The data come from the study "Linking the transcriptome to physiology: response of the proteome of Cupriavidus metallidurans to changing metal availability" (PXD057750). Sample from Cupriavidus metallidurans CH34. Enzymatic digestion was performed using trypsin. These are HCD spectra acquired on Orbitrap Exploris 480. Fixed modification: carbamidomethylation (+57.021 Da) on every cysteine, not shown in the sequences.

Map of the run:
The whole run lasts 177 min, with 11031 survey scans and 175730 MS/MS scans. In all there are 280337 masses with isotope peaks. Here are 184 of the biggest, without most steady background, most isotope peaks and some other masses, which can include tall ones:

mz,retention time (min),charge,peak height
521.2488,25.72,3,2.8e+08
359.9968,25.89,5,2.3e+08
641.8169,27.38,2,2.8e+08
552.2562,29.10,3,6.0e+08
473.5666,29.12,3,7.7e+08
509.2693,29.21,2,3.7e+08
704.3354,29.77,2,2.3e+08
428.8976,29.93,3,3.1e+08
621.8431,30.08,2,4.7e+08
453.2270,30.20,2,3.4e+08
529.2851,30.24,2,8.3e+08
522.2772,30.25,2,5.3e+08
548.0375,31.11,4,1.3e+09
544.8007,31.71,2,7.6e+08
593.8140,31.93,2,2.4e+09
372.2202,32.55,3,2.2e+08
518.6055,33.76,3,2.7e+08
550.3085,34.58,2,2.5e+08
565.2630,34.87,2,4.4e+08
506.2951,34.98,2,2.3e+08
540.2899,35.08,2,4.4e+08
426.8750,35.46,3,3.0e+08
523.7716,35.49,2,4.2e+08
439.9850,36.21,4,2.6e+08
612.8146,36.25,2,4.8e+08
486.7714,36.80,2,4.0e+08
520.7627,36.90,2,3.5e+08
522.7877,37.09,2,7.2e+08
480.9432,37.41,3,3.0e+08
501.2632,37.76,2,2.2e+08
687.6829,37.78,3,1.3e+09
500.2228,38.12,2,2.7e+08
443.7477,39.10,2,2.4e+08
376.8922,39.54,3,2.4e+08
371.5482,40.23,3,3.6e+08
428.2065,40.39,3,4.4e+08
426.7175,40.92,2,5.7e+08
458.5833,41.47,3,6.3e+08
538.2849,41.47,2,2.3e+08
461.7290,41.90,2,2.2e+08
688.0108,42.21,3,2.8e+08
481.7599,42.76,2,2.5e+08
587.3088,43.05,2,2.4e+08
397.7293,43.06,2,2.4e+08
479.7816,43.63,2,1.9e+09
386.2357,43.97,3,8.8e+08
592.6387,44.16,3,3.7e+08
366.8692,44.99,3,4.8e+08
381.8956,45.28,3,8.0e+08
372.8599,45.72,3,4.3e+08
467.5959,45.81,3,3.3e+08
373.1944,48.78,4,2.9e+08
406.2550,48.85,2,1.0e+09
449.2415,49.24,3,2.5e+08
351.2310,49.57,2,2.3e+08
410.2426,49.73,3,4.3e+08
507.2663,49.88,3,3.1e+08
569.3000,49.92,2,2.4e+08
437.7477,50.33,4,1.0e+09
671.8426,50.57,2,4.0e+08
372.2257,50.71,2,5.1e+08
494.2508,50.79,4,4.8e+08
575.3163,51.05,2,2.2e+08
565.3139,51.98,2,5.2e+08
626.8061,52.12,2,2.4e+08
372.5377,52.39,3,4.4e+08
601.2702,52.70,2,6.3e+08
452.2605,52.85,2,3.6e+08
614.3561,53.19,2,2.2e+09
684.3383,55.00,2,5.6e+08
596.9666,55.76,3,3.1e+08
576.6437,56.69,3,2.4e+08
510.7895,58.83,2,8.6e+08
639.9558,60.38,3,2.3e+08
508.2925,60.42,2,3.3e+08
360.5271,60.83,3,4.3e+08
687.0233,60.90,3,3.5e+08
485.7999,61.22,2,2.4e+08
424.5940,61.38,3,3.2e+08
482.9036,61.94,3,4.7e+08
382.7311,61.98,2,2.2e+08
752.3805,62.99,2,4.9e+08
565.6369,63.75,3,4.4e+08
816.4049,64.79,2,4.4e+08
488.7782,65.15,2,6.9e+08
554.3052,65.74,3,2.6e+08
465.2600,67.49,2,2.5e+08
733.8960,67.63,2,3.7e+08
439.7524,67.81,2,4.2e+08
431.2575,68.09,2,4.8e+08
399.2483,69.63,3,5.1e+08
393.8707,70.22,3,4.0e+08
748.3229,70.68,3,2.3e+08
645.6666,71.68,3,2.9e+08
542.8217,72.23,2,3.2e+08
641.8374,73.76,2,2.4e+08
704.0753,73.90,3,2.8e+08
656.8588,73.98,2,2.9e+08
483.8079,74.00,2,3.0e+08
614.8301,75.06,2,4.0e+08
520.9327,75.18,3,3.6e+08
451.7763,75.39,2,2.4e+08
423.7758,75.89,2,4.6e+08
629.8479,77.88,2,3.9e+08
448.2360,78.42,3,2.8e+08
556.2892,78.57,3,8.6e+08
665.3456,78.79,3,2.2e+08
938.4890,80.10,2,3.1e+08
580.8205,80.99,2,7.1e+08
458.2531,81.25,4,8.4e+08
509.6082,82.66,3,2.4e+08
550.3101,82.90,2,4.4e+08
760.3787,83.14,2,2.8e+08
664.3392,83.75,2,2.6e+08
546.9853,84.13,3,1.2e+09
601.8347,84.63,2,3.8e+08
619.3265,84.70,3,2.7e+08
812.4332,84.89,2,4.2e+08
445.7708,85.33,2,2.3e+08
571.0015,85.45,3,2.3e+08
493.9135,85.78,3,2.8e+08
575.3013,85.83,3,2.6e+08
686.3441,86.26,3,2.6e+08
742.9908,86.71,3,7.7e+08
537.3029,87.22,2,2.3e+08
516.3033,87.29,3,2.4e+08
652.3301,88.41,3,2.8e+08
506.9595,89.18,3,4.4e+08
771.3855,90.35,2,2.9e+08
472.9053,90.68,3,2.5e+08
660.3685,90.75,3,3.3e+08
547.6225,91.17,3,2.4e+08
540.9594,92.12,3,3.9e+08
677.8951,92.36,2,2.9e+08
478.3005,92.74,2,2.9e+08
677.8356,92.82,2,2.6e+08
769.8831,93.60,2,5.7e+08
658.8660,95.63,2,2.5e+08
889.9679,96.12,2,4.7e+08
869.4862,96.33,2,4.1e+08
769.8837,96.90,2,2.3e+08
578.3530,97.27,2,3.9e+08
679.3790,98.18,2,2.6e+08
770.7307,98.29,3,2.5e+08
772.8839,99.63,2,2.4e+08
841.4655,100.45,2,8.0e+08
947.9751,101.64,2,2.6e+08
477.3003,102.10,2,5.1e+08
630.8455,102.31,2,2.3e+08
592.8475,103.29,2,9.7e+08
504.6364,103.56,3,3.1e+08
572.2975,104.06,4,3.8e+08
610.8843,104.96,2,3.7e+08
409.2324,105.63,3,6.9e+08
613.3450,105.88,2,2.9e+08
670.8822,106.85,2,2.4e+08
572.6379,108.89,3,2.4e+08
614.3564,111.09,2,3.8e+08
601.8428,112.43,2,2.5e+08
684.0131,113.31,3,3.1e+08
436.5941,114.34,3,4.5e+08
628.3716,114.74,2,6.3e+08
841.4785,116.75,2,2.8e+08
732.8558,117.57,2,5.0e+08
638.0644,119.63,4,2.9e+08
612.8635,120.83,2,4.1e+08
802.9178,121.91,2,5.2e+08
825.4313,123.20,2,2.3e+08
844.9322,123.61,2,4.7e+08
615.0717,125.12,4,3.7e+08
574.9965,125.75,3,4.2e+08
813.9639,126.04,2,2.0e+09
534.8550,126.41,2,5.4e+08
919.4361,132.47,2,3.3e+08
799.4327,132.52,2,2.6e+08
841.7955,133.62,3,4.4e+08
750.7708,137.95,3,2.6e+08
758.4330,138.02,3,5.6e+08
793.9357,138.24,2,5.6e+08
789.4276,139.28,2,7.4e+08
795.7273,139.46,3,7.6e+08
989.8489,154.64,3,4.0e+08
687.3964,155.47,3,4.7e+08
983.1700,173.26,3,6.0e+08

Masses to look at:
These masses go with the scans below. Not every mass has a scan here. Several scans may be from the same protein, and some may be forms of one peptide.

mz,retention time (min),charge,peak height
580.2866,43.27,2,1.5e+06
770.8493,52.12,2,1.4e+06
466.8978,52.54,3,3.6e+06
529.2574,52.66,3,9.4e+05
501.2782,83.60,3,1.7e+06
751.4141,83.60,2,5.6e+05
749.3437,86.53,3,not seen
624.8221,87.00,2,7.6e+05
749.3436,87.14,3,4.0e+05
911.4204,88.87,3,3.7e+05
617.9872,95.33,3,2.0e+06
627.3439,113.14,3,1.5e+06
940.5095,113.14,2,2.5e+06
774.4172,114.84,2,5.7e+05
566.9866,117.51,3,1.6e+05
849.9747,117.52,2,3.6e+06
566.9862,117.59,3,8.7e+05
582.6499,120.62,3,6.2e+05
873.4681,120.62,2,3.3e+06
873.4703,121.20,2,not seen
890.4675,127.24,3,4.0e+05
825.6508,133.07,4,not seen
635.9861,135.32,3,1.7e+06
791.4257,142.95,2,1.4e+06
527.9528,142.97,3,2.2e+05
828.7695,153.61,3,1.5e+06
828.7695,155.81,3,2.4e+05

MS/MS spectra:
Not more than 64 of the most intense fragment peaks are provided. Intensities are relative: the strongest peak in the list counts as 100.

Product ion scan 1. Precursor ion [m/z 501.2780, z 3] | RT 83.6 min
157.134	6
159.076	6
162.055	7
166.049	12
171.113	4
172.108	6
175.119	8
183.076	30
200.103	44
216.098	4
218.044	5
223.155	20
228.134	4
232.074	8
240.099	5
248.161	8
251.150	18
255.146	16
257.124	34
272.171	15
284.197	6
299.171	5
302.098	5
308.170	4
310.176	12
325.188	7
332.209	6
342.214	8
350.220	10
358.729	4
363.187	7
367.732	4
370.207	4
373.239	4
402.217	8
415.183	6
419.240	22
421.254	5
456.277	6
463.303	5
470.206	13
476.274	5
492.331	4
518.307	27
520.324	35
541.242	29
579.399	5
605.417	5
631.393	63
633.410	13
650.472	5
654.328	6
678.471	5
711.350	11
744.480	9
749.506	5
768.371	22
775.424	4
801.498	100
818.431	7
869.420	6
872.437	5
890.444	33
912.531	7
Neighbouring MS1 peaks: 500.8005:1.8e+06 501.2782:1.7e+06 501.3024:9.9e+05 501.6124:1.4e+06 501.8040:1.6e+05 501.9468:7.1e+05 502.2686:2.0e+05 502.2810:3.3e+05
Interpreted peaks: 310.18: y2 +YK, 470.21: y3 +C, 541.24: y4 +A, 654.33: y5 +I, 711.35: y6 +G, 768.37: y7 +G, 869.42: y8 +T, 251.15: b2 +HI, 350.22: b3 +V, 463.30: b4 +L, 520.32: b5 +G, 633.41: b6 +L, 367.73: b7++ +T, 332.21: b3-H2O, 358.73: b7-H2O++, 223.16: a2, 492.33: a5, 605.42: a6, 216.10: int(TGG), 228.13: int(GGI), 284.20: int(LGL), 299.17: int(GGIA)
Candidate sequences:
1. HIVLGLTGGIACYK (very high)
From: Coenzyme A biosynthesis bifunctional protein CoaBC (dfp, Q1LJB6)
Apparently also in the isolation window: AQGILVFPR, 2+, precursor 500.80. Ions: 175.12: y1, 200.10: b2, 257.12: b3, 272.17: y2, 370.21: b4, 419.24: y3, 518.31: y4, 631.39: y5, 744.48: y6, 801.50: y7

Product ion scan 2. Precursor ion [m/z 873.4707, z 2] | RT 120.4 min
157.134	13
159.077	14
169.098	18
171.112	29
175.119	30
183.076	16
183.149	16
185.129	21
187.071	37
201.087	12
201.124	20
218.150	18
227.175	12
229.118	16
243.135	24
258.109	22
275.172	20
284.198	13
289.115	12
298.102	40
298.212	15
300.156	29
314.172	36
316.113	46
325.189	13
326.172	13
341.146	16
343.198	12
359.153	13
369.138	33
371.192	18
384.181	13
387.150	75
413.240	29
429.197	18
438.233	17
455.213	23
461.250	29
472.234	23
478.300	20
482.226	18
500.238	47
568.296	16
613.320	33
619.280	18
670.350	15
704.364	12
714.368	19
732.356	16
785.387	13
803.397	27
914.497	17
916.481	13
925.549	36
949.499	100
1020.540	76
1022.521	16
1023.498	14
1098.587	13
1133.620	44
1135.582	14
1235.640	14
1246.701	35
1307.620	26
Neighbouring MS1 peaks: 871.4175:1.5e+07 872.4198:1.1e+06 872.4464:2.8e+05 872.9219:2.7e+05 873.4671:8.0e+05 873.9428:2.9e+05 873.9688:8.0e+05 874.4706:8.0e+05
Interpreted peaks: 218.15: y2 +AK, 478.30: y4 +FL, 949.50: y9, 1020.54: y10 +A, 1133.62: y11 +I, 1246.70: y12 +L, 201.09: b2 +EA, 316.11: b3 +D, 387.15: b4 +A, 500.24: b5 +I, 613.32: b6 +L, 201.12: y2-NH3, 183.08: b2-H2O, 298.10: b3-H2O, 369.14: b4-H2O, 482.23: b5-H2O, 1135.58: b12-H2O, 359.15: a4, 157.13: int(AI-CO), 159.08: int(AS), 169.10: int(AP), 185.13: int(AI), 187.07: int(AD), 227.18: int(IL), 258.11: int(ADA), 298.21: int(AIL), 300.16: int(DAI), 371.19: int(ADAI), 413.24: int(DAIL)
Candidate sequences:
1. EADAILIAPASTDFLAK (very high)
From: Coenzyme A biosynthesis bifunctional protein CoaBC (dfp, Q1LJB6)

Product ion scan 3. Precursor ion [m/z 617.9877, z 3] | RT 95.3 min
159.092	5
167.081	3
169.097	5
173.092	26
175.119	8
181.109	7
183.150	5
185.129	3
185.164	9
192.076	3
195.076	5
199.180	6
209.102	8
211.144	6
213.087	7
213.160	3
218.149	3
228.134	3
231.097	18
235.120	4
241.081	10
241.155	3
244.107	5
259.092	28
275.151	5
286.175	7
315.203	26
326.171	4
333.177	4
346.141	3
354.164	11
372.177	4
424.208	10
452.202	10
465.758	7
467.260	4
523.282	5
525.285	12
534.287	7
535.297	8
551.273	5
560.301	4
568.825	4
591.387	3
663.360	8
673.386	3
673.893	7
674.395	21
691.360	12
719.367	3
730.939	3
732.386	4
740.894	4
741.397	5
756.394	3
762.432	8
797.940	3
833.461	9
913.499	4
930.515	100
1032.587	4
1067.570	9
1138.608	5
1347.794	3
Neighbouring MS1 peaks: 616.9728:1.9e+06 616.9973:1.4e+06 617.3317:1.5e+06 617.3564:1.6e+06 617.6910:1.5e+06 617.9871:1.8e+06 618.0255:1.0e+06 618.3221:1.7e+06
Interpreted peaks: 175.12: y1 +R, 535.30: y5, 663.36: y6 +Q, 762.43: y7 +V, 833.46: y8 +A, 930.52: y9 +P, 465.76: y9++, 1067.57: y10 +H, 534.29: y10++, 1138.61: y11 +A, 691.36: y13++ +GW, 740.89: y14++ +V, 259.09: b2 +EE, 372.18: b3 +L, 913.50: y9-NH3, 732.39: y14-NH3++, 241.08: b2-H2O, 354.16: b3-H2O, 231.10: a2, 169.10: int(PA), 181.11: int(AH-CO), 185.16: int(LV-CO), 209.10: int(AH), 213.16: int(LV), 228.13: int(VQ), 235.12: int(HP), 244.11: int(GW), 452.20: int(GWAH), 467.26: int(PAVQA), 159.09: imm W, 741.40: y14++ 13C
Candidate sequences:
1. EELVGWAHPAVQAAFAR (very high)
From: Lipid A deacylase (Rmet_0203, Q1LRY7)

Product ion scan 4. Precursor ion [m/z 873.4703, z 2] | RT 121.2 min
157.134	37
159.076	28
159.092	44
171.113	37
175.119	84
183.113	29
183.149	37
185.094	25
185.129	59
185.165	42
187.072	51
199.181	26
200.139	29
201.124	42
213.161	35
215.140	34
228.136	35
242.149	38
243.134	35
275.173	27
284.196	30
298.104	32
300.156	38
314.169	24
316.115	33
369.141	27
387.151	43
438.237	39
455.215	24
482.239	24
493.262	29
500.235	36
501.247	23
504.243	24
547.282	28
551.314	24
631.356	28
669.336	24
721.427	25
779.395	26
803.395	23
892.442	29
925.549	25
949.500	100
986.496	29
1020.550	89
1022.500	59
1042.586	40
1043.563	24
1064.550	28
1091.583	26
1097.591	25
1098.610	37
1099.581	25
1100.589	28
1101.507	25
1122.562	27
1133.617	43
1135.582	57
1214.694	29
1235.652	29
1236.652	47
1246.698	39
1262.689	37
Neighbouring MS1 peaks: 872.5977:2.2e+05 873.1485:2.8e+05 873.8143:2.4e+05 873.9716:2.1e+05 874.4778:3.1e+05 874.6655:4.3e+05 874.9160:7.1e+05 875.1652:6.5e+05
The same precursor as scan 2. The peaks in common include scan 2's b3, b4, b5, y9, y11 and y12.
Interpreted peaks: 949.50: y9, 1133.62: y11 +IA, 1246.70: y12 +L, 316.12: b3 +EAD, 387.15: b4 +A, 500.24: b5 +I, 200.14: y2-H2O, 201.12: y2-NH3, 298.10: b3-H2O, 369.14: b4-H2O, 300.16: int(DAI)
Candidate sequences:
1. EADAILIAPASTDFLAK (high)
From: Coenzyme A biosynthesis bifunctional protein CoaBC (dfp, Q1LJB6)

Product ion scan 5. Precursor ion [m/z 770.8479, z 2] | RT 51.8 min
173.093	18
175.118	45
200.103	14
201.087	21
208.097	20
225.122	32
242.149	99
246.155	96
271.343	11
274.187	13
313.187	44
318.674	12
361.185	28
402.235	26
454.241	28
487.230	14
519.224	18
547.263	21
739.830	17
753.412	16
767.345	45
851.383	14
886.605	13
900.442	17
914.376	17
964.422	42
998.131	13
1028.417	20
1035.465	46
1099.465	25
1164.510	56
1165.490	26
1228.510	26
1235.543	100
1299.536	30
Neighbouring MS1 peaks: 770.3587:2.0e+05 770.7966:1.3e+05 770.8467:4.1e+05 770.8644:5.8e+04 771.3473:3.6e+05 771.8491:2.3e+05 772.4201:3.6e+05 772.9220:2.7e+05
Interpreted peaks: 175.12: y1 +R, 246.16: y2 +A, 361.19: y3 +D, 547.26: y4 +W, 767.35: y6 +GY, 914.38: y7 +M[Oxidation], 1028.42: y8 +N, 1099.47: y9 +A, 1228.51: y10 +E, 1299.54: y11 +A, 242.15: b2 +LQ, 313.19: b3 +A, 964.42: y8-CH4SO, 1035.47: y9-CH4SO, 1164.51: y10-CH4SO, 1235.54: y11-CH4SO, 225.12: b2-NH3, 173.09: int(AE-CO), 200.10: int(QA), 201.09: int(AE)
Candidate sequences:
1. LQAEANM[Oxidation]GYWDAR (very high)
From: Lipid A deacylase (Rmet_0203, Q1LRY7)

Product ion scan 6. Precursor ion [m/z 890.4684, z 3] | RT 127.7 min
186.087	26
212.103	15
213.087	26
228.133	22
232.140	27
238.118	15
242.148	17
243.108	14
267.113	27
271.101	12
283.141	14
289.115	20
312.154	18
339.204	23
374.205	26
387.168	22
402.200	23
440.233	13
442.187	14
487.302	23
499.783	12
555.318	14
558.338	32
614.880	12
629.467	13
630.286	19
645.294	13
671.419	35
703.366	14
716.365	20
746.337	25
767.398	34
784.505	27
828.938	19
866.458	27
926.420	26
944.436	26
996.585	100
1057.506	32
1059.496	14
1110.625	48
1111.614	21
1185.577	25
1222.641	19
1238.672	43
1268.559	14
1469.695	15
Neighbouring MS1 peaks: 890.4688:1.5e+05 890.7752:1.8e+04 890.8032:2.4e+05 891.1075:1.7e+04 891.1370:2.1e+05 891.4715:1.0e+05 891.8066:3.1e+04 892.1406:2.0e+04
Interpreted peaks: 487.30: y5, 558.34: y6 +A, 671.42: y7 +L, 784.51: y8 +I, 996.59: y10 +PD, 1110.63: y11 +N, 1238.67: y12 +Q, 645.29: b6, 746.34: b7 +T, 944.44: b9 +PT, 1057.51: b10 +L, 1185.58: b11 +Q, 716.37: b13++ +FV, 926.42: b9-H2O, 186.09: int(AN), 212.10: int(NP), 213.09: int(PD), 228.13: int(VQ), 243.11: int(QN)
Candidate sequences:
1. KANDTDTPTLQFVQNPDILAAVAAR (very high)
From: Coenzyme A biosynthesis bifunctional protein CoaBC (dfp, Q1LJB6)

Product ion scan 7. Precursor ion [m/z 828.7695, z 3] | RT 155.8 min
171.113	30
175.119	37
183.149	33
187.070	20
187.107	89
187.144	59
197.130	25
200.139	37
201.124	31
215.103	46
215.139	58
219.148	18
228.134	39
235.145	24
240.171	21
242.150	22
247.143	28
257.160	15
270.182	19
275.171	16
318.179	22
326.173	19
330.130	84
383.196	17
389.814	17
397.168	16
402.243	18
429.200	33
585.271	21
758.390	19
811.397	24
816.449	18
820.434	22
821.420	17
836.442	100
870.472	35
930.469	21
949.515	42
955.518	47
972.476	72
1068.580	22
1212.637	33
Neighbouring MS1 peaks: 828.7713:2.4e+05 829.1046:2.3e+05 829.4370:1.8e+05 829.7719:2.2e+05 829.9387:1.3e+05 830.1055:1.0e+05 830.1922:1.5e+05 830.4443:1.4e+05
Interpreted peaks: 275.17: y2 +QK, 870.47: y8, 1212.64: y10 +WR, 820.43: y15++, 215.10: b2 +DV, 330.13: b3 +D, 429.20: b4 +V, 257.16: y2-H2O, 1068.58: b11-H2O, 187.11: a2, 242.15: int(AVA), 270.18: int(VAV), 318.18: int(FVA)
Candidate sequences:
1. DVDVFVAVAAVADWRPAEVAQQK (high)
From: Coenzyme A biosynthesis bifunctional protein CoaBC (dfp, Q1LJB6)

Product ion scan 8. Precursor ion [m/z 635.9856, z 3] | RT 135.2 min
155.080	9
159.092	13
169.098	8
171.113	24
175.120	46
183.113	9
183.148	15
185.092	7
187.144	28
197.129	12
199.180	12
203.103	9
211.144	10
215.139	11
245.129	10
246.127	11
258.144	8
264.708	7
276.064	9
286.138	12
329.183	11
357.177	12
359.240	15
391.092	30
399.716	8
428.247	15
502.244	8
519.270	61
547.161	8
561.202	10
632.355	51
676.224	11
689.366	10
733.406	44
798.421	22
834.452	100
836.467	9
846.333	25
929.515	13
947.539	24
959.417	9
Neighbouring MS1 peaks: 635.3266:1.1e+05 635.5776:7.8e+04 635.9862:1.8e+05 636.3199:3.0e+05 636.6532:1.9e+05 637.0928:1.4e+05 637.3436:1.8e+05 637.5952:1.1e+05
Interpreted peaks: 175.12: y1 +R, 359.24: y3 +IA, 519.27: y4 +C, 632.36: y5 +L, 733.41: y6 +T, 834.45: y7 +T, 947.54: y8 +L, 171.11: b2 +VA, 286.14: b3 +N[Deamidated], 846.33: b8, 959.42: b9 +L, 502.24: y4-NH3, 929.52: y8-H2O, 258.14: a3, 185.09: int(TT-H2O), 187.14: int(LT-CO), 197.13: int(LT-H2O), 203.10: int(TT), 215.14: int(LT), 276.06: int(CD), 357.18: int(AN[Deamidated]GL), 391.09: int(CDD)
Candidate sequences:
1. VAN[Deamidated]GLCDDLLTTLCIAR (very high)
From: Coenzyme A biosynthesis bifunctional protein CoaBC (dfp, Q1LJB6)

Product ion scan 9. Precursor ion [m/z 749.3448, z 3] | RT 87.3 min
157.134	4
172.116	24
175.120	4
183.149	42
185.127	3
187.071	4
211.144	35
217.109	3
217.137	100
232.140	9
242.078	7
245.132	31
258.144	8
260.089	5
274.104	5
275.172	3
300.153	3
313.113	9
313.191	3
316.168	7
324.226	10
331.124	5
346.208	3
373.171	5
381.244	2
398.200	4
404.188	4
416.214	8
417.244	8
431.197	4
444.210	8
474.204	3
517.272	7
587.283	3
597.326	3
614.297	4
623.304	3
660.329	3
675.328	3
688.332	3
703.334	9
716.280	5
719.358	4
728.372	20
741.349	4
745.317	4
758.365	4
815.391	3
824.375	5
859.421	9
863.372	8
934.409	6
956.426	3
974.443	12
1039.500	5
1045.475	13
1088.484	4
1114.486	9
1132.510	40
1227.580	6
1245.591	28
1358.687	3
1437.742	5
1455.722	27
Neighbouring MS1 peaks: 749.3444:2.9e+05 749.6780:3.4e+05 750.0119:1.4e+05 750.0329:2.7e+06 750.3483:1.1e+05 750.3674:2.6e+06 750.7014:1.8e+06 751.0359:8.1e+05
Interpreted peaks: 175.12: y1 +R, 232.14: y2 +G, 404.19: y4 +GD, 517.27: y5 +I, 703.33: y7 +GE, 863.37: y8 +C, 934.41: y9 +A, 745.32: y15++, 187.07: b2 +AD, 474.20: b5 +GVM, 587.28: b6 +I
Candidate sequences:
1. ADGVMILGPGTGDQACGEIGDGR (high)
From: Coenzyme A biosynthesis bifunctional protein CoaBC (dfp, Q1LJB6)

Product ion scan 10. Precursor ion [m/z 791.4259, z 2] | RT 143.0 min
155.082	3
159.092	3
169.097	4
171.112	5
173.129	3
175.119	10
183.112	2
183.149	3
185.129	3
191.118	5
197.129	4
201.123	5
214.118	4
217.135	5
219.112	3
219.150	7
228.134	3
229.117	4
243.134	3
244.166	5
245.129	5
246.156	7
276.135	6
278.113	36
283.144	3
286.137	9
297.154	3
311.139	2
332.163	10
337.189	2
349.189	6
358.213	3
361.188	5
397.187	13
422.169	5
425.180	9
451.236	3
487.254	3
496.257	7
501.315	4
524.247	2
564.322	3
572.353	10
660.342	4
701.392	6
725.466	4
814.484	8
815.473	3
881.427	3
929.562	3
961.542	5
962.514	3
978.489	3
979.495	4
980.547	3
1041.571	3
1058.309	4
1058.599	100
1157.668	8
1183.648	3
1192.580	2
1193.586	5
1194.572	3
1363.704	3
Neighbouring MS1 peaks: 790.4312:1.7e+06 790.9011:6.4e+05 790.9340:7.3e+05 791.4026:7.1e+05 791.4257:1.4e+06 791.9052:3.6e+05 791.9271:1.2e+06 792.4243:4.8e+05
Interpreted peaks: 175.12: y1 +R, 501.32: y5, 572.35: y6 +A, 701.39: y7 +E, 814.48: y8 +L, 961.54: y9 +F, 1058.60: y10 +P, 1157.67: y11 +V, 278.11: b3 +GGY, 425.18: b4 +F, 524.25: b5 +V, 1041.57: y10-NH3, 397.19: a4, 496.26: a5, 171.11: int(GL), 197.13: int(VP), 214.12: int(GVG), 217.14: int(PF-CO), 228.13: int(AGV), 243.13: int(LE), 245.13: int(PF), 283.14: int(YF-CO), 311.14: int(YF), 358.21: int(PFL), 487.25: int(PFLE)
Candidate sequences:
1. GGYFVPFLEAGVGLR (very high)
From: Lipid A deacylase (Rmet_0203, Q1LRY7)

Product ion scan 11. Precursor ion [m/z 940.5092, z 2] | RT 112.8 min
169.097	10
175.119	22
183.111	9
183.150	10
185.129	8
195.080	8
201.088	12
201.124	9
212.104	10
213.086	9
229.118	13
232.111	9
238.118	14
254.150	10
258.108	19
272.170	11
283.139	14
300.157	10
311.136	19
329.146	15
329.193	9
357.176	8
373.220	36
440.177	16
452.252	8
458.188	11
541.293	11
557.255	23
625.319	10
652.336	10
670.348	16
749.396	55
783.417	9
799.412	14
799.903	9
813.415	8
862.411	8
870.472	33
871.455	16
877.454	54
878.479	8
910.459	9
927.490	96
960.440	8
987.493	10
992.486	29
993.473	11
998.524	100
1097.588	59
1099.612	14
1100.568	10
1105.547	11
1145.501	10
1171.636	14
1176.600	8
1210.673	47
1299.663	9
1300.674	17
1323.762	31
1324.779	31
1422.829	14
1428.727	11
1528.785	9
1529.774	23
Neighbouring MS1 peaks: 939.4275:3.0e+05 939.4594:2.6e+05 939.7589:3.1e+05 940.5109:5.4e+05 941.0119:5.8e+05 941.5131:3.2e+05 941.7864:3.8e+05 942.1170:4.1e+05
Interpreted peaks: 175.12: y1 +R, 272.17: y2 +P, 373.22: y3 +T, 870.47: y8, 927.49: y9 +G, 998.52: y10 +A, 1097.59: y11 +V, 1210.67: y12 +L, 1323.76: y13 +L, 1422.83: y14 +V, 201.09: b2 +EA, 258.11: b3 +G, 329.15: b4 +A, 458.19: b5 +E, 557.26: b6 +V, 670.35: b7 +L, 783.42: b8 +L, 910.46: y9-NH3, 311.14: b4-H2O, 440.18: b5-H2O, 652.34: b7-H2O, 185.13: int(AL), 201.12: int(EV-CO), 229.12: int(EV), 300.16: int(AEV), 357.18: int(GAEV)
Candidate sequences:
1. EAGAEVLLVAGPTALDTPR (very high)
From: Coenzyme A biosynthesis bifunctional protein CoaBC (dfp, Q1LJB6)
Apparently also in the isolation window: LTGM[Oxidation]PALADDSGICVEALDGAPGVYSAR, 3+, precursor 941.45. Ions: 749.40: y7, 877.45: y9, 992.49: y10, 1176.60: y12

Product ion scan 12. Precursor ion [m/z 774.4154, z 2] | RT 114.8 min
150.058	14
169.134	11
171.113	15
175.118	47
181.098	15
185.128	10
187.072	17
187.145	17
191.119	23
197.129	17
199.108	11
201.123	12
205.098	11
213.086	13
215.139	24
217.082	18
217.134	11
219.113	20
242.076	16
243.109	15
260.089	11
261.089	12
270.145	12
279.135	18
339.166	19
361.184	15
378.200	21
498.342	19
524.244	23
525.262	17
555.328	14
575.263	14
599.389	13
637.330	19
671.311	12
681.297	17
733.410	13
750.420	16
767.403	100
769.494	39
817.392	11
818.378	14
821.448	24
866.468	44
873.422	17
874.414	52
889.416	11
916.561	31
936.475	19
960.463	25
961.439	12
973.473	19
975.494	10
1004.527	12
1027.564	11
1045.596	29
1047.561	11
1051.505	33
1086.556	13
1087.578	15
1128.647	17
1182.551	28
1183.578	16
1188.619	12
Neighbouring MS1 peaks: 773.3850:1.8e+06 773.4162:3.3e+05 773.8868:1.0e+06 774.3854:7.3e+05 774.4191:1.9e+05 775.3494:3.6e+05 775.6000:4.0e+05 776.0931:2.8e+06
Interpreted peaks: 175.12: y1 +R, 498.34: y4 +PIL, 599.39: y5 +T, 769.49: y7 +GL, 916.56: y8 +F, 1045.60: y9 +E, 243.11: b2 +QN, 1128.65: y10-CH4SO, 339.17: b3-NH3
Candidate sequences:
1. QNLM[Oxidation]EFGLTPILR (high)
From: Lipid A deacylase (Rmet_0203, Q1LRY7)

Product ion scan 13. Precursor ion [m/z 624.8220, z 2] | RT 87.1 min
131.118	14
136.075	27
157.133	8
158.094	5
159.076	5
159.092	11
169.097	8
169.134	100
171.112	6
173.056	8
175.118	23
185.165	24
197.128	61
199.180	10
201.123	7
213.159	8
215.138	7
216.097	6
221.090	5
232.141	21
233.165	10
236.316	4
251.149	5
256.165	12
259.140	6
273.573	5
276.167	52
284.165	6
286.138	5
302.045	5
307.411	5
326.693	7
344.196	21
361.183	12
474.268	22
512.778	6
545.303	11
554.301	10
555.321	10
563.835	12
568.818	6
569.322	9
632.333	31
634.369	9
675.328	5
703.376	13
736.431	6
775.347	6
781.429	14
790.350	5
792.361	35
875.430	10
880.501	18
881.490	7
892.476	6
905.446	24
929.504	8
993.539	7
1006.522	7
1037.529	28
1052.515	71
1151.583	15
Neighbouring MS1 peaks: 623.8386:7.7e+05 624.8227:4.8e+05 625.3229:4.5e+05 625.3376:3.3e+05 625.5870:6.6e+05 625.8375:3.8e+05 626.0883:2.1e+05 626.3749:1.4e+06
Interpreted peaks: 175.12: y1 +R, 276.17: y2 +T, 792.36: y6, 905.45: y7 +L, 1052.52: y8 +F, 1151.58: y9 +V, 197.13: b2 +PV, 344.20: b3 +F, 158.09: y1-NH3, 259.14: y2-NH3, 169.13: a2, 201.12: int(LS), 216.10: int(SQ), 159.09: imm W
Candidate sequences:
1. PVFLSQWDTR (very high)
From: Coenzyme A biosynthesis bifunctional protein CoaBC (dfp, Q1LJB6)

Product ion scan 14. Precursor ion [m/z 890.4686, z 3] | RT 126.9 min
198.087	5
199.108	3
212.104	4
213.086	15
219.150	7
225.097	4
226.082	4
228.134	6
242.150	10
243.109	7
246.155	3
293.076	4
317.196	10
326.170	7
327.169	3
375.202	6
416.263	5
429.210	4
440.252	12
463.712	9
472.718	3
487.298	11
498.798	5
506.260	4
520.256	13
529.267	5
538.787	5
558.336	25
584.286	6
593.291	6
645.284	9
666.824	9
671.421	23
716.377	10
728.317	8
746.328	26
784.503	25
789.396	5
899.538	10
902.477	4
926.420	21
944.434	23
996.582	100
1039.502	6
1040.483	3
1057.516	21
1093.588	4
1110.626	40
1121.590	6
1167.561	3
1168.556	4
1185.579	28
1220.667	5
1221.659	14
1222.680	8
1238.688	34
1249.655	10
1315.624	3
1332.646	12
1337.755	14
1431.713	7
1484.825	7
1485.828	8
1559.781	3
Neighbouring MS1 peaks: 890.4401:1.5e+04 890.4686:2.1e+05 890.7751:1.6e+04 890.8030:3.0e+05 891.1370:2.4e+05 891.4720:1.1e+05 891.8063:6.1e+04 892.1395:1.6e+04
Same precursor as scan 6. Recurring here: scan 6's b11, y5, y6, y7, y8, y10, y11 and y12.
Interpreted peaks: 246.16: y2 +AR, 317.20: y3 +A, 416.26: y4 +V, 487.30: y5 +A, 558.34: y6 +A, 671.42: y7 +L, 784.50: y8 +I, 899.54: y9 +D, 996.58: y10 +P, 498.80: y10++, 1110.63: y11 +N, 1238.69: y12 +Q, 1337.76: y13 +V, 1484.83: y14 +F, 429.21: b4, 645.28: b6 +TD, 746.33: b7 +T, 944.43: b9 +PT, 472.72: b9++, 1057.52: b10 +L, 529.27: b10++, 1185.58: b11 +Q, 593.29: b11++, 1332.65: b12 +F, 666.82: b12++, 1431.71: b13 +V, 1559.78: b14 +Q, 1093.59: y11-NH3, 1220.67: y12-H2O, 1221.66: y12-NH3, 728.32: b7-H2O, 926.42: b9-H2O, 463.71: b9-H2O++, 1039.50: b10-H2O, 1040.48: b10-NH3, 520.26: b10-H2O++, 1167.56: b11-H2O, 1168.56: b11-NH3, 584.29: b11-H2O++, 1315.62: b12-NH3, 199.11: int(TP), 212.10: int(NP), 213.09: int(PD), 228.13: int(VQ), 242.15: int(LQ), 243.11: int(QN), 326.17: int(PDI), 375.20: int(QFV), 440.25: int(PTLQ), 1485.83: y14 13C
Candidate sequences:
1. KANDTDTPTLQFVQNPDILAAVAAR (very high)
From: Coenzyme A biosynthesis bifunctional protein CoaBC (dfp, Q1LJB6)

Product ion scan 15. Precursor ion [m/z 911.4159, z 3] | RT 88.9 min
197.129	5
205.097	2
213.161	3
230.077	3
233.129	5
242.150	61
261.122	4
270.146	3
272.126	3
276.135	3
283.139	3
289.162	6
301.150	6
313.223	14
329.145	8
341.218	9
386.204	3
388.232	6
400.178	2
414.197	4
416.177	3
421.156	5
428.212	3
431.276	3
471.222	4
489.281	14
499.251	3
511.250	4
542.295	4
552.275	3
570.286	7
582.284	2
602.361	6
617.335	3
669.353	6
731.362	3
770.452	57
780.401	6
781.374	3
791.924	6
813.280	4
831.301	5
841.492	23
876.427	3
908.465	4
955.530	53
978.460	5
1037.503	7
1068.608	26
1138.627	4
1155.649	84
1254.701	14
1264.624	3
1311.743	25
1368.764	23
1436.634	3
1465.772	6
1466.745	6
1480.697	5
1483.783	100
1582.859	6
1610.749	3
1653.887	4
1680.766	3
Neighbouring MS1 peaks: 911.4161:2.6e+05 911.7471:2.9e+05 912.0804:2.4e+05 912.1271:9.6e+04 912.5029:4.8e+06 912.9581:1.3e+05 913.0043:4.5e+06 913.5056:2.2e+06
Interpreted peaks: 431.28: y3 +QKR, 617.34: y5 +GE, 780.40: y6 +Y, 908.47: y7 +Q, 1037.50: y8 +E, 1264.62: y10 +NL, 1480.70: y12 +SE, 1680.77: y14 +AE, 876.43: y15++ +A, 978.46: y17++ +GF, 542.30: y4-H2O
Candidate sequences:
1. ADAPYCVGFAAESENLEQYGEQKR (high)
From: Coenzyme A biosynthesis bifunctional protein CoaBC (dfp, Q1LJB6)

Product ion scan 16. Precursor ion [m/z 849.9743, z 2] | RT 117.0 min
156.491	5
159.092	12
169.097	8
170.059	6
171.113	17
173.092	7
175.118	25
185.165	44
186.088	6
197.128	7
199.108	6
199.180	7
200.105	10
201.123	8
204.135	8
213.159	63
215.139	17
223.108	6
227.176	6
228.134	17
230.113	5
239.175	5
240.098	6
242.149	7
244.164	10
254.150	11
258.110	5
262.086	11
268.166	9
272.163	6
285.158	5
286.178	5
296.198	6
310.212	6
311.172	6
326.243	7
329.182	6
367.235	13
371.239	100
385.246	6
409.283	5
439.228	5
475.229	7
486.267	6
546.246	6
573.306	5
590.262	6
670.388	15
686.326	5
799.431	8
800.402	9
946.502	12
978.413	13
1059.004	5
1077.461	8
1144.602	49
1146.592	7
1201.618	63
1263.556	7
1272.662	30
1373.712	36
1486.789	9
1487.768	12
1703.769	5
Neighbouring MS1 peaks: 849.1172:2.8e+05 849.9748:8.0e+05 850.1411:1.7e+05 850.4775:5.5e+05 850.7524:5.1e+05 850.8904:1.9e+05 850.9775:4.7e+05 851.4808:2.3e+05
Interpreted peaks: 175.12: y1 +R, 371.24: y3 +PV, 486.27: y4 +D, 670.39: y6 +AI, 799.43: y7 +E, 946.50: y8 +F, 1144.60: y10 +PT, 1201.62: y11 +G, 1272.66: y12 +A, 1373.71: y13 +T, 1486.79: y14 +I, 213.16: b2 +VL, 326.24: b3 +I, 409.28: b4-H2O, 185.17: a2, 171.11: int(PT-CO), 173.09: int(TA), 197.13: int(PV), 199.11: int(PT), 199.18: int(LI-CO), 215.14: int(IT), 227.18: int(LI), 230.11: int(TAG), 268.17: int(ITA-H2O), 286.18: int(ITA)
Candidate sequences:
1. VLITAGPTFEAIDPVR (very high)
From: Coenzyme A biosynthesis bifunctional protein CoaBC (dfp, Q1LJB6)

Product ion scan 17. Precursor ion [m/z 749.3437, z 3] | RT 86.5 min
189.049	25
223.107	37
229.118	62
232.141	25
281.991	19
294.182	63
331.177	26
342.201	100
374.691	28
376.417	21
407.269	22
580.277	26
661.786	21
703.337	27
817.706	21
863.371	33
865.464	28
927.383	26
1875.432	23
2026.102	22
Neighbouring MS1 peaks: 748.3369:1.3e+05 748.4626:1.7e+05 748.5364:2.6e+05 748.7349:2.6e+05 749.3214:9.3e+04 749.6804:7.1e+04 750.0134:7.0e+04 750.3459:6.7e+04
The same precursor as scan 9. Recurring here: scan 9's y2, y7 and y8.
Interpreted peaks: 232.14: y2 +GR, 703.34: y7, 863.37: y8 +C
Candidate sequences:
1. ADGVMILGPGTGDQACGEIGDGR (low)
From: Coenzyme A biosynthesis bifunctional protein CoaBC (dfp, Q1LJB6), if the peptide is right

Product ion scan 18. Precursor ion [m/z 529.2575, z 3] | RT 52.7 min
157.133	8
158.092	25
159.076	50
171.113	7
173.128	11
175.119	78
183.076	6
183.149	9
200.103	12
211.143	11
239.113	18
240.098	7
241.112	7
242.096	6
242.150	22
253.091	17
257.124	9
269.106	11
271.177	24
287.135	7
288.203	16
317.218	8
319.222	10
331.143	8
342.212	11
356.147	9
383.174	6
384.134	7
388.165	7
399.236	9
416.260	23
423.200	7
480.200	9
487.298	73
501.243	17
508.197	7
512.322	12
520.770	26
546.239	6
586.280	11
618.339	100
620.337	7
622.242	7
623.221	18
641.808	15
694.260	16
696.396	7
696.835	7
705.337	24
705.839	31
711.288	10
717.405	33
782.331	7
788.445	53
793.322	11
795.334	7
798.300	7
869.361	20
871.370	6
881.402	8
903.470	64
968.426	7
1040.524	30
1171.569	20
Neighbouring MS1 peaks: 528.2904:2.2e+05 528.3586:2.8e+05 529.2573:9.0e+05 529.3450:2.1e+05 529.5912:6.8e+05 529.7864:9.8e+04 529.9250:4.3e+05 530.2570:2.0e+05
Interpreted peaks: 175.12: y1 +R, 288.20: y2 +L, 416.26: y3 +Q, 487.30: y4 +A, 618.34: y5 +M, 717.41: y6 +V, 788.45: y7 +A, 903.47: y8 +D, 1040.52: y9 +H, 520.77: y9++, 1171.57: y10 +M, 159.08: b2 +SA, 287.14: b3 +Q, 546.24: b5 +QM, 869.36: b8 +HDA, 968.43: b9 +V, 158.09: y1-NH3, 271.18: y2-NH3, 399.24: y3-NH3, 641.81: y11-NH3++, 705.34: y12-H2O++, 705.84: y12-NH3++, 171.11: int(AV), 200.10: int(AQ), 241.11: int(MH-CO), 242.15: int(QL), 253.09: int(HD), 257.12: int(QQ), 269.11: int(MH), 331.14: int(MAQ), 384.13: int(MHD), 388.17: int(QQM), 423.20: int(HDAV)
Candidate sequences:
1. SAQQMHDAVMAQLR (very high)
From: Coenzyme A biosynthesis bifunctional protein CoaBC (dfp, Q1LJB6)

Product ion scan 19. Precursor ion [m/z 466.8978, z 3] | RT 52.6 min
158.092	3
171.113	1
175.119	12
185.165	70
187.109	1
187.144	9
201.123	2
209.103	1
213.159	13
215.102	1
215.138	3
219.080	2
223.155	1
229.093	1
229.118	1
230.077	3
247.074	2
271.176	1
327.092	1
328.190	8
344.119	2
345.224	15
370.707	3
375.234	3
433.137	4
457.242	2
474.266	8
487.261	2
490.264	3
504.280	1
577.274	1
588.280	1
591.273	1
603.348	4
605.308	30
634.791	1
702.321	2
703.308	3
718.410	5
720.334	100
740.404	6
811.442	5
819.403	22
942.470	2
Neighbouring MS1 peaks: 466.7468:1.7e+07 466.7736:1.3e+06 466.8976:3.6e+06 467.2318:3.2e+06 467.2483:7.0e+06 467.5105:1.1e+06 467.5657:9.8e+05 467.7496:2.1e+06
Interpreted peaks: 175.12: y1 +R, 375.23: y3 +LS, 490.26: y4 +D, 603.35: y5 +I, 740.40: y6 +H, 370.71: y6++, 811.44: y7 +A, 229.12: b2 +ID, 158.09: y1-NH3, 577.27: y10-NH3++, 634.79: y11-NH3++, 201.12: a2
Candidate sequences:
1. IDNNMAHIDLSR (high)
From: Coenzyme A biosynthesis bifunctional protein CoaBC (dfp, Q1LJB6)
Apparently also in the isolation window: LVDMEGIR, 2+, precursor 466.75. Ions: 213.16: b2, 345.22: y3, 474.27: y4, 605.31: y5, 720.33: y6, 819.40: y7

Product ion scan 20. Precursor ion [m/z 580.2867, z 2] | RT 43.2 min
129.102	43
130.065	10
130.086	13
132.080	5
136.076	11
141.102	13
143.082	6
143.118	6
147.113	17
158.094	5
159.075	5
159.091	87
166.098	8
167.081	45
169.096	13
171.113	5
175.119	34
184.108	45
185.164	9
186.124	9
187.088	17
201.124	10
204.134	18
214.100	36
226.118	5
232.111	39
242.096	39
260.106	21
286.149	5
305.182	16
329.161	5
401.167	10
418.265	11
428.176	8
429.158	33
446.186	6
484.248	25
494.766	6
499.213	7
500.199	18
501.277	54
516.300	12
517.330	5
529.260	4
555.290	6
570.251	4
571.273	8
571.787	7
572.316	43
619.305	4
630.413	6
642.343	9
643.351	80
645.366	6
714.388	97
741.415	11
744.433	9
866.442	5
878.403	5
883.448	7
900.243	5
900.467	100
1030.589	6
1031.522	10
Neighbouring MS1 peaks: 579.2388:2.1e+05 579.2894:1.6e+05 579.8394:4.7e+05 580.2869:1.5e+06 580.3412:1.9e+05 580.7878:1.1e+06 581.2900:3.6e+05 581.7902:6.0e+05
Interpreted peaks: 175.12: y1 +R, 501.28: y4 +PTQ, 572.32: y5 +A, 643.35: y6 +A, 714.39: y7 +A, 900.47: y8 +W, 260.11: b2 +QM, 446.19: b3 +W, 158.09: y1-NH3, 286.15: y2-NH3, 484.25: y4-NH3, 555.29: y5-NH3, 883.45: y8-NH3, 242.10: b2-H2O, 428.18: b3-H2O, 429.16: b3-NH3, 499.21: b4-H2O, 500.20: b4-NH3, 570.25: b5-H2O, 232.11: a2, 141.10: int(AP-CO), 143.08: int(AA), 169.10: int(AP), 329.16: int(WAA), 159.09: imm W
Candidate sequences:
1. QMWAAAPTQR (very high)
From: Coenzyme A biosynthesis bifunctional protein CoaBC (dfp, Q1LJB6)
Apparently also in the isolation window: KGDEVIVLTGK, 2+, precursor 579.84. Ions: 147.11: y1, 186.12: b2, 204.13: y2, 305.18: y3, 418.27: y4, 517.33: y5, 529.26: b5, 630.41: y6, 642.34: b6, 741.42: b7

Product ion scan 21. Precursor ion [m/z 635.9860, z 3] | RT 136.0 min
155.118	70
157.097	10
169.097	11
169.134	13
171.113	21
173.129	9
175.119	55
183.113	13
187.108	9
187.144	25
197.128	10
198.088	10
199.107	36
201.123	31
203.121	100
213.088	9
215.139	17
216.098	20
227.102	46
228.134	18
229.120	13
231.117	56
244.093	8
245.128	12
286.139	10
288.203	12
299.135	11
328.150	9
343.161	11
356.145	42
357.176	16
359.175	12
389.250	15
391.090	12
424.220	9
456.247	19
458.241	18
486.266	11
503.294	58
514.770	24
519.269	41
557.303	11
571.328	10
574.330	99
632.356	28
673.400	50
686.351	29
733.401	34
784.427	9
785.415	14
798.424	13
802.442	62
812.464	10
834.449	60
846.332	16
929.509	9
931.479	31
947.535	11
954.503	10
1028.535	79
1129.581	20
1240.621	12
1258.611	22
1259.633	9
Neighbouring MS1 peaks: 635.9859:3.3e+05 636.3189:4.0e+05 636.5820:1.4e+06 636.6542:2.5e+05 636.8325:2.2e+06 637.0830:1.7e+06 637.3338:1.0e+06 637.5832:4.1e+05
The same precursor as scan 8. The peaks in common include scan 8's b3, b8, y1, y4, y5, y6, y7 and y8.
Interpreted peaks: 175.12: y1 +R, 519.27: y4 +CIA, 632.36: y5 +L, 733.40: y6 +T, 834.45: y7 +T, 947.54: y8 +L, 171.11: b2 +VA, 286.14: b3 +N[Deamidated], 343.16: b4 +G, 456.25: b5 +L, 846.33: b8 +CDD
Candidate sequences:
1. VAN[Deamidated]GLCDDLLTTLCIAR (very high)
From: Coenzyme A biosynthesis bifunctional protein CoaBC (dfp, Q1LJB6)

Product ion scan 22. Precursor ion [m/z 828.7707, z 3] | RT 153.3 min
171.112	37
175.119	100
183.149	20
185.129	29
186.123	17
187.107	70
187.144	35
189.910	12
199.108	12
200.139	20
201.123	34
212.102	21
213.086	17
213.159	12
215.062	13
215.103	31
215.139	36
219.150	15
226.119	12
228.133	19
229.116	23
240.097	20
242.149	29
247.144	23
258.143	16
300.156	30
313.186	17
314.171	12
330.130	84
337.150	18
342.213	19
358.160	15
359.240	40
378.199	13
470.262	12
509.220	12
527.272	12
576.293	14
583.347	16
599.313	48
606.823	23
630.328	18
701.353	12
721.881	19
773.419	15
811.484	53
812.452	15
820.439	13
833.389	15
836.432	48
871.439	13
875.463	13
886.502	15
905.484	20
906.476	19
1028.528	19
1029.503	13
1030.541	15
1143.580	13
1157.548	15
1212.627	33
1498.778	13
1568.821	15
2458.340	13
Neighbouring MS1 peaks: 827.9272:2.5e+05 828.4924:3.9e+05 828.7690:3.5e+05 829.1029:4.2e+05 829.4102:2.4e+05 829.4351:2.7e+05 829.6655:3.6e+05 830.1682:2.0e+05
The same precursor as scan 7, but 3 min earlier. The peaks in common include scan 7's b2, b3 and y15++.
Interpreted peaks: 773.42: y7, 606.82: y10++ +WRP, 1568.82: y14, 820.44: y15++ +A, 905.48: y17++ +AV, 215.10: b2 +DV, 330.13: b3 +D, 258.14: y2-NH3, 378.20: y7-H2O++, 187.11: a2, 242.15: int(AVA), 300.16: int(AEV), 313.19: int(AVAA), 314.17: int(VDV)
Candidate sequences:
1. DVDVFVAVAAVADWRPAEVAQQK (high)
From: Coenzyme A biosynthesis bifunctional protein CoaBC (dfp, Q1LJB6)

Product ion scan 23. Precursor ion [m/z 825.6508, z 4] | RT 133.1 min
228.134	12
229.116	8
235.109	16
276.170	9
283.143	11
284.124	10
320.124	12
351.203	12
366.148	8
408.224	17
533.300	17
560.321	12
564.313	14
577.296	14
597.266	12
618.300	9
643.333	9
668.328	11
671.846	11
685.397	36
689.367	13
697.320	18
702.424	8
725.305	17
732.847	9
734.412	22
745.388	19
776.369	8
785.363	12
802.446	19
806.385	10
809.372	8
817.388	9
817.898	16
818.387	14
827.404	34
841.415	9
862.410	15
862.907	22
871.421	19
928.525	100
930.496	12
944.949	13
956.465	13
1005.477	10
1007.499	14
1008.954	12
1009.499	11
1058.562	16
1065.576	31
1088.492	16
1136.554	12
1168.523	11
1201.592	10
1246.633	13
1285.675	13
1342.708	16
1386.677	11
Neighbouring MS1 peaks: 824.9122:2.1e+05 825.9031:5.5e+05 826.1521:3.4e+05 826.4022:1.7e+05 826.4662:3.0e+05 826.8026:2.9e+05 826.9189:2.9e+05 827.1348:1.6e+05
Interpreted peaks: 351.20: y3 +FGK, 408.22: y4 +G, 564.31: y6 +GV, 734.41: y8 +GL, 956.47: b9, 668.33: b12++ +QHN, 785.36: b14++ +FS, 871.42: b16++ +TA, 944.95: b17++ +F, 1008.95: b18++ +Q, 1168.52: b21++ +FGD, 732.85: b13-H2O++, 776.37: b14-H2O++, 862.41: b16-H2O++, 862.91: b16-NH3++, 228.13: int(GLG), 320.12: int(FGD)
Candidate sequences:
1. LLTHTSTSDQHNFSTAFQFGDMVGLGVGFGK (high)
From: Lipid A deacylase (Rmet_0203, Q1LRY7)

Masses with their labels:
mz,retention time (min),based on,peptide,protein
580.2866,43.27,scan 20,QMWAAAPTQR,dfp
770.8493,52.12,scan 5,LQAEANM[Oxidation]GYWDAR,Lipid A deacylase (Q1LRY7)
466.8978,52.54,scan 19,IDNNMAHIDLSR,dfp
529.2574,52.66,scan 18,SAQQMHDAVMAQLR,dfp
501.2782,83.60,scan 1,HIVLGLTGGIACYK,dfp
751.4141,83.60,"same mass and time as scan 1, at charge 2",HIVLGLTGGIACYK,dfp
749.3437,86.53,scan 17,ADGVMILGPGTGDQACGEIGDGR (uncertain),"dfp, if the peptide is right"
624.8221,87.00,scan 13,PVFLSQWDTR,dfp
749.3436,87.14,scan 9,ADGVMILGPGTGDQACGEIGDGR,dfp
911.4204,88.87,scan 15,ADAPYCVGFAAESENLEQYGEQKR,dfp
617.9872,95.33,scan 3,EELVGWAHPAVQAAFAR,Lipid A deacylase (Q1LRY7)
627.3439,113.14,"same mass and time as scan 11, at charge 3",EAGAEVLLVAGPTALDTPR,dfp
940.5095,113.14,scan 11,EAGAEVLLVAGPTALDTPR,dfp
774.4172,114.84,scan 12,QNLM[Oxidation]EFGLTPILR,Lipid A deacylase (Q1LRY7)
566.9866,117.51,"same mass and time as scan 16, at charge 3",VLITAGPTFEAIDPVR,dfp
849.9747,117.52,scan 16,VLITAGPTFEAIDPVR,dfp
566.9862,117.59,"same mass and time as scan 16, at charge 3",VLITAGPTFEAIDPVR,dfp
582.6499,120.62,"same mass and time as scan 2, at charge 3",EADAILIAPASTDFLAK,dfp
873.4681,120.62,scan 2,EADAILIAPASTDFLAK,dfp
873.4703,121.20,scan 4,EADAILIAPASTDFLAK,dfp
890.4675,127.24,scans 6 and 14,KANDTDTPTLQFVQNPDILAAVAAR,dfp
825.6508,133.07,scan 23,LLTHTSTSDQHNFSTAFQFGDMVGLGVGFGK,Lipid A deacylase (Q1LRY7)
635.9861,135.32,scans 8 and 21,VAN[Deamidated]GLCDDLLTTLCIAR,dfp
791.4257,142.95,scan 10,GGYFVPFLEAGVGLR,Lipid A deacylase (Q1LRY7)
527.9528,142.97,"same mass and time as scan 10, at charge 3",GGYFVPFLEAGVGLR,Lipid A deacylase (Q1LRY7)
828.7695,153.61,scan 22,DVDVFVAVAAVADWRPAEVAQQK,dfp
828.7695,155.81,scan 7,DVDVFVAVAAVADWRPAEVAQQK,dfp

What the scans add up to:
- Scans 1, 2, 4, 6, 7, 8, 9, 11, 13, 14, 15, 16, 18, 19, 20, 21 and 22: 13 peptides of Coenzyme A biosynthesis bifunctional protein CoaBC (dfp, Q1LJB6). These scans cover residues 7-20, 59-114, 127-136, 143-165, 190-205, 225-243, 252-288 and 291-339 of its 399 residues. Scan 17 may belong here too.
- Scans 3, 5, 10, 12 and 23: 5 peptides of Lipid A deacylase (Rmet_0203, Q1LRY7). These scans cover residues 63-79, 110-122, 128-140 and 145-190 of its 226 residues.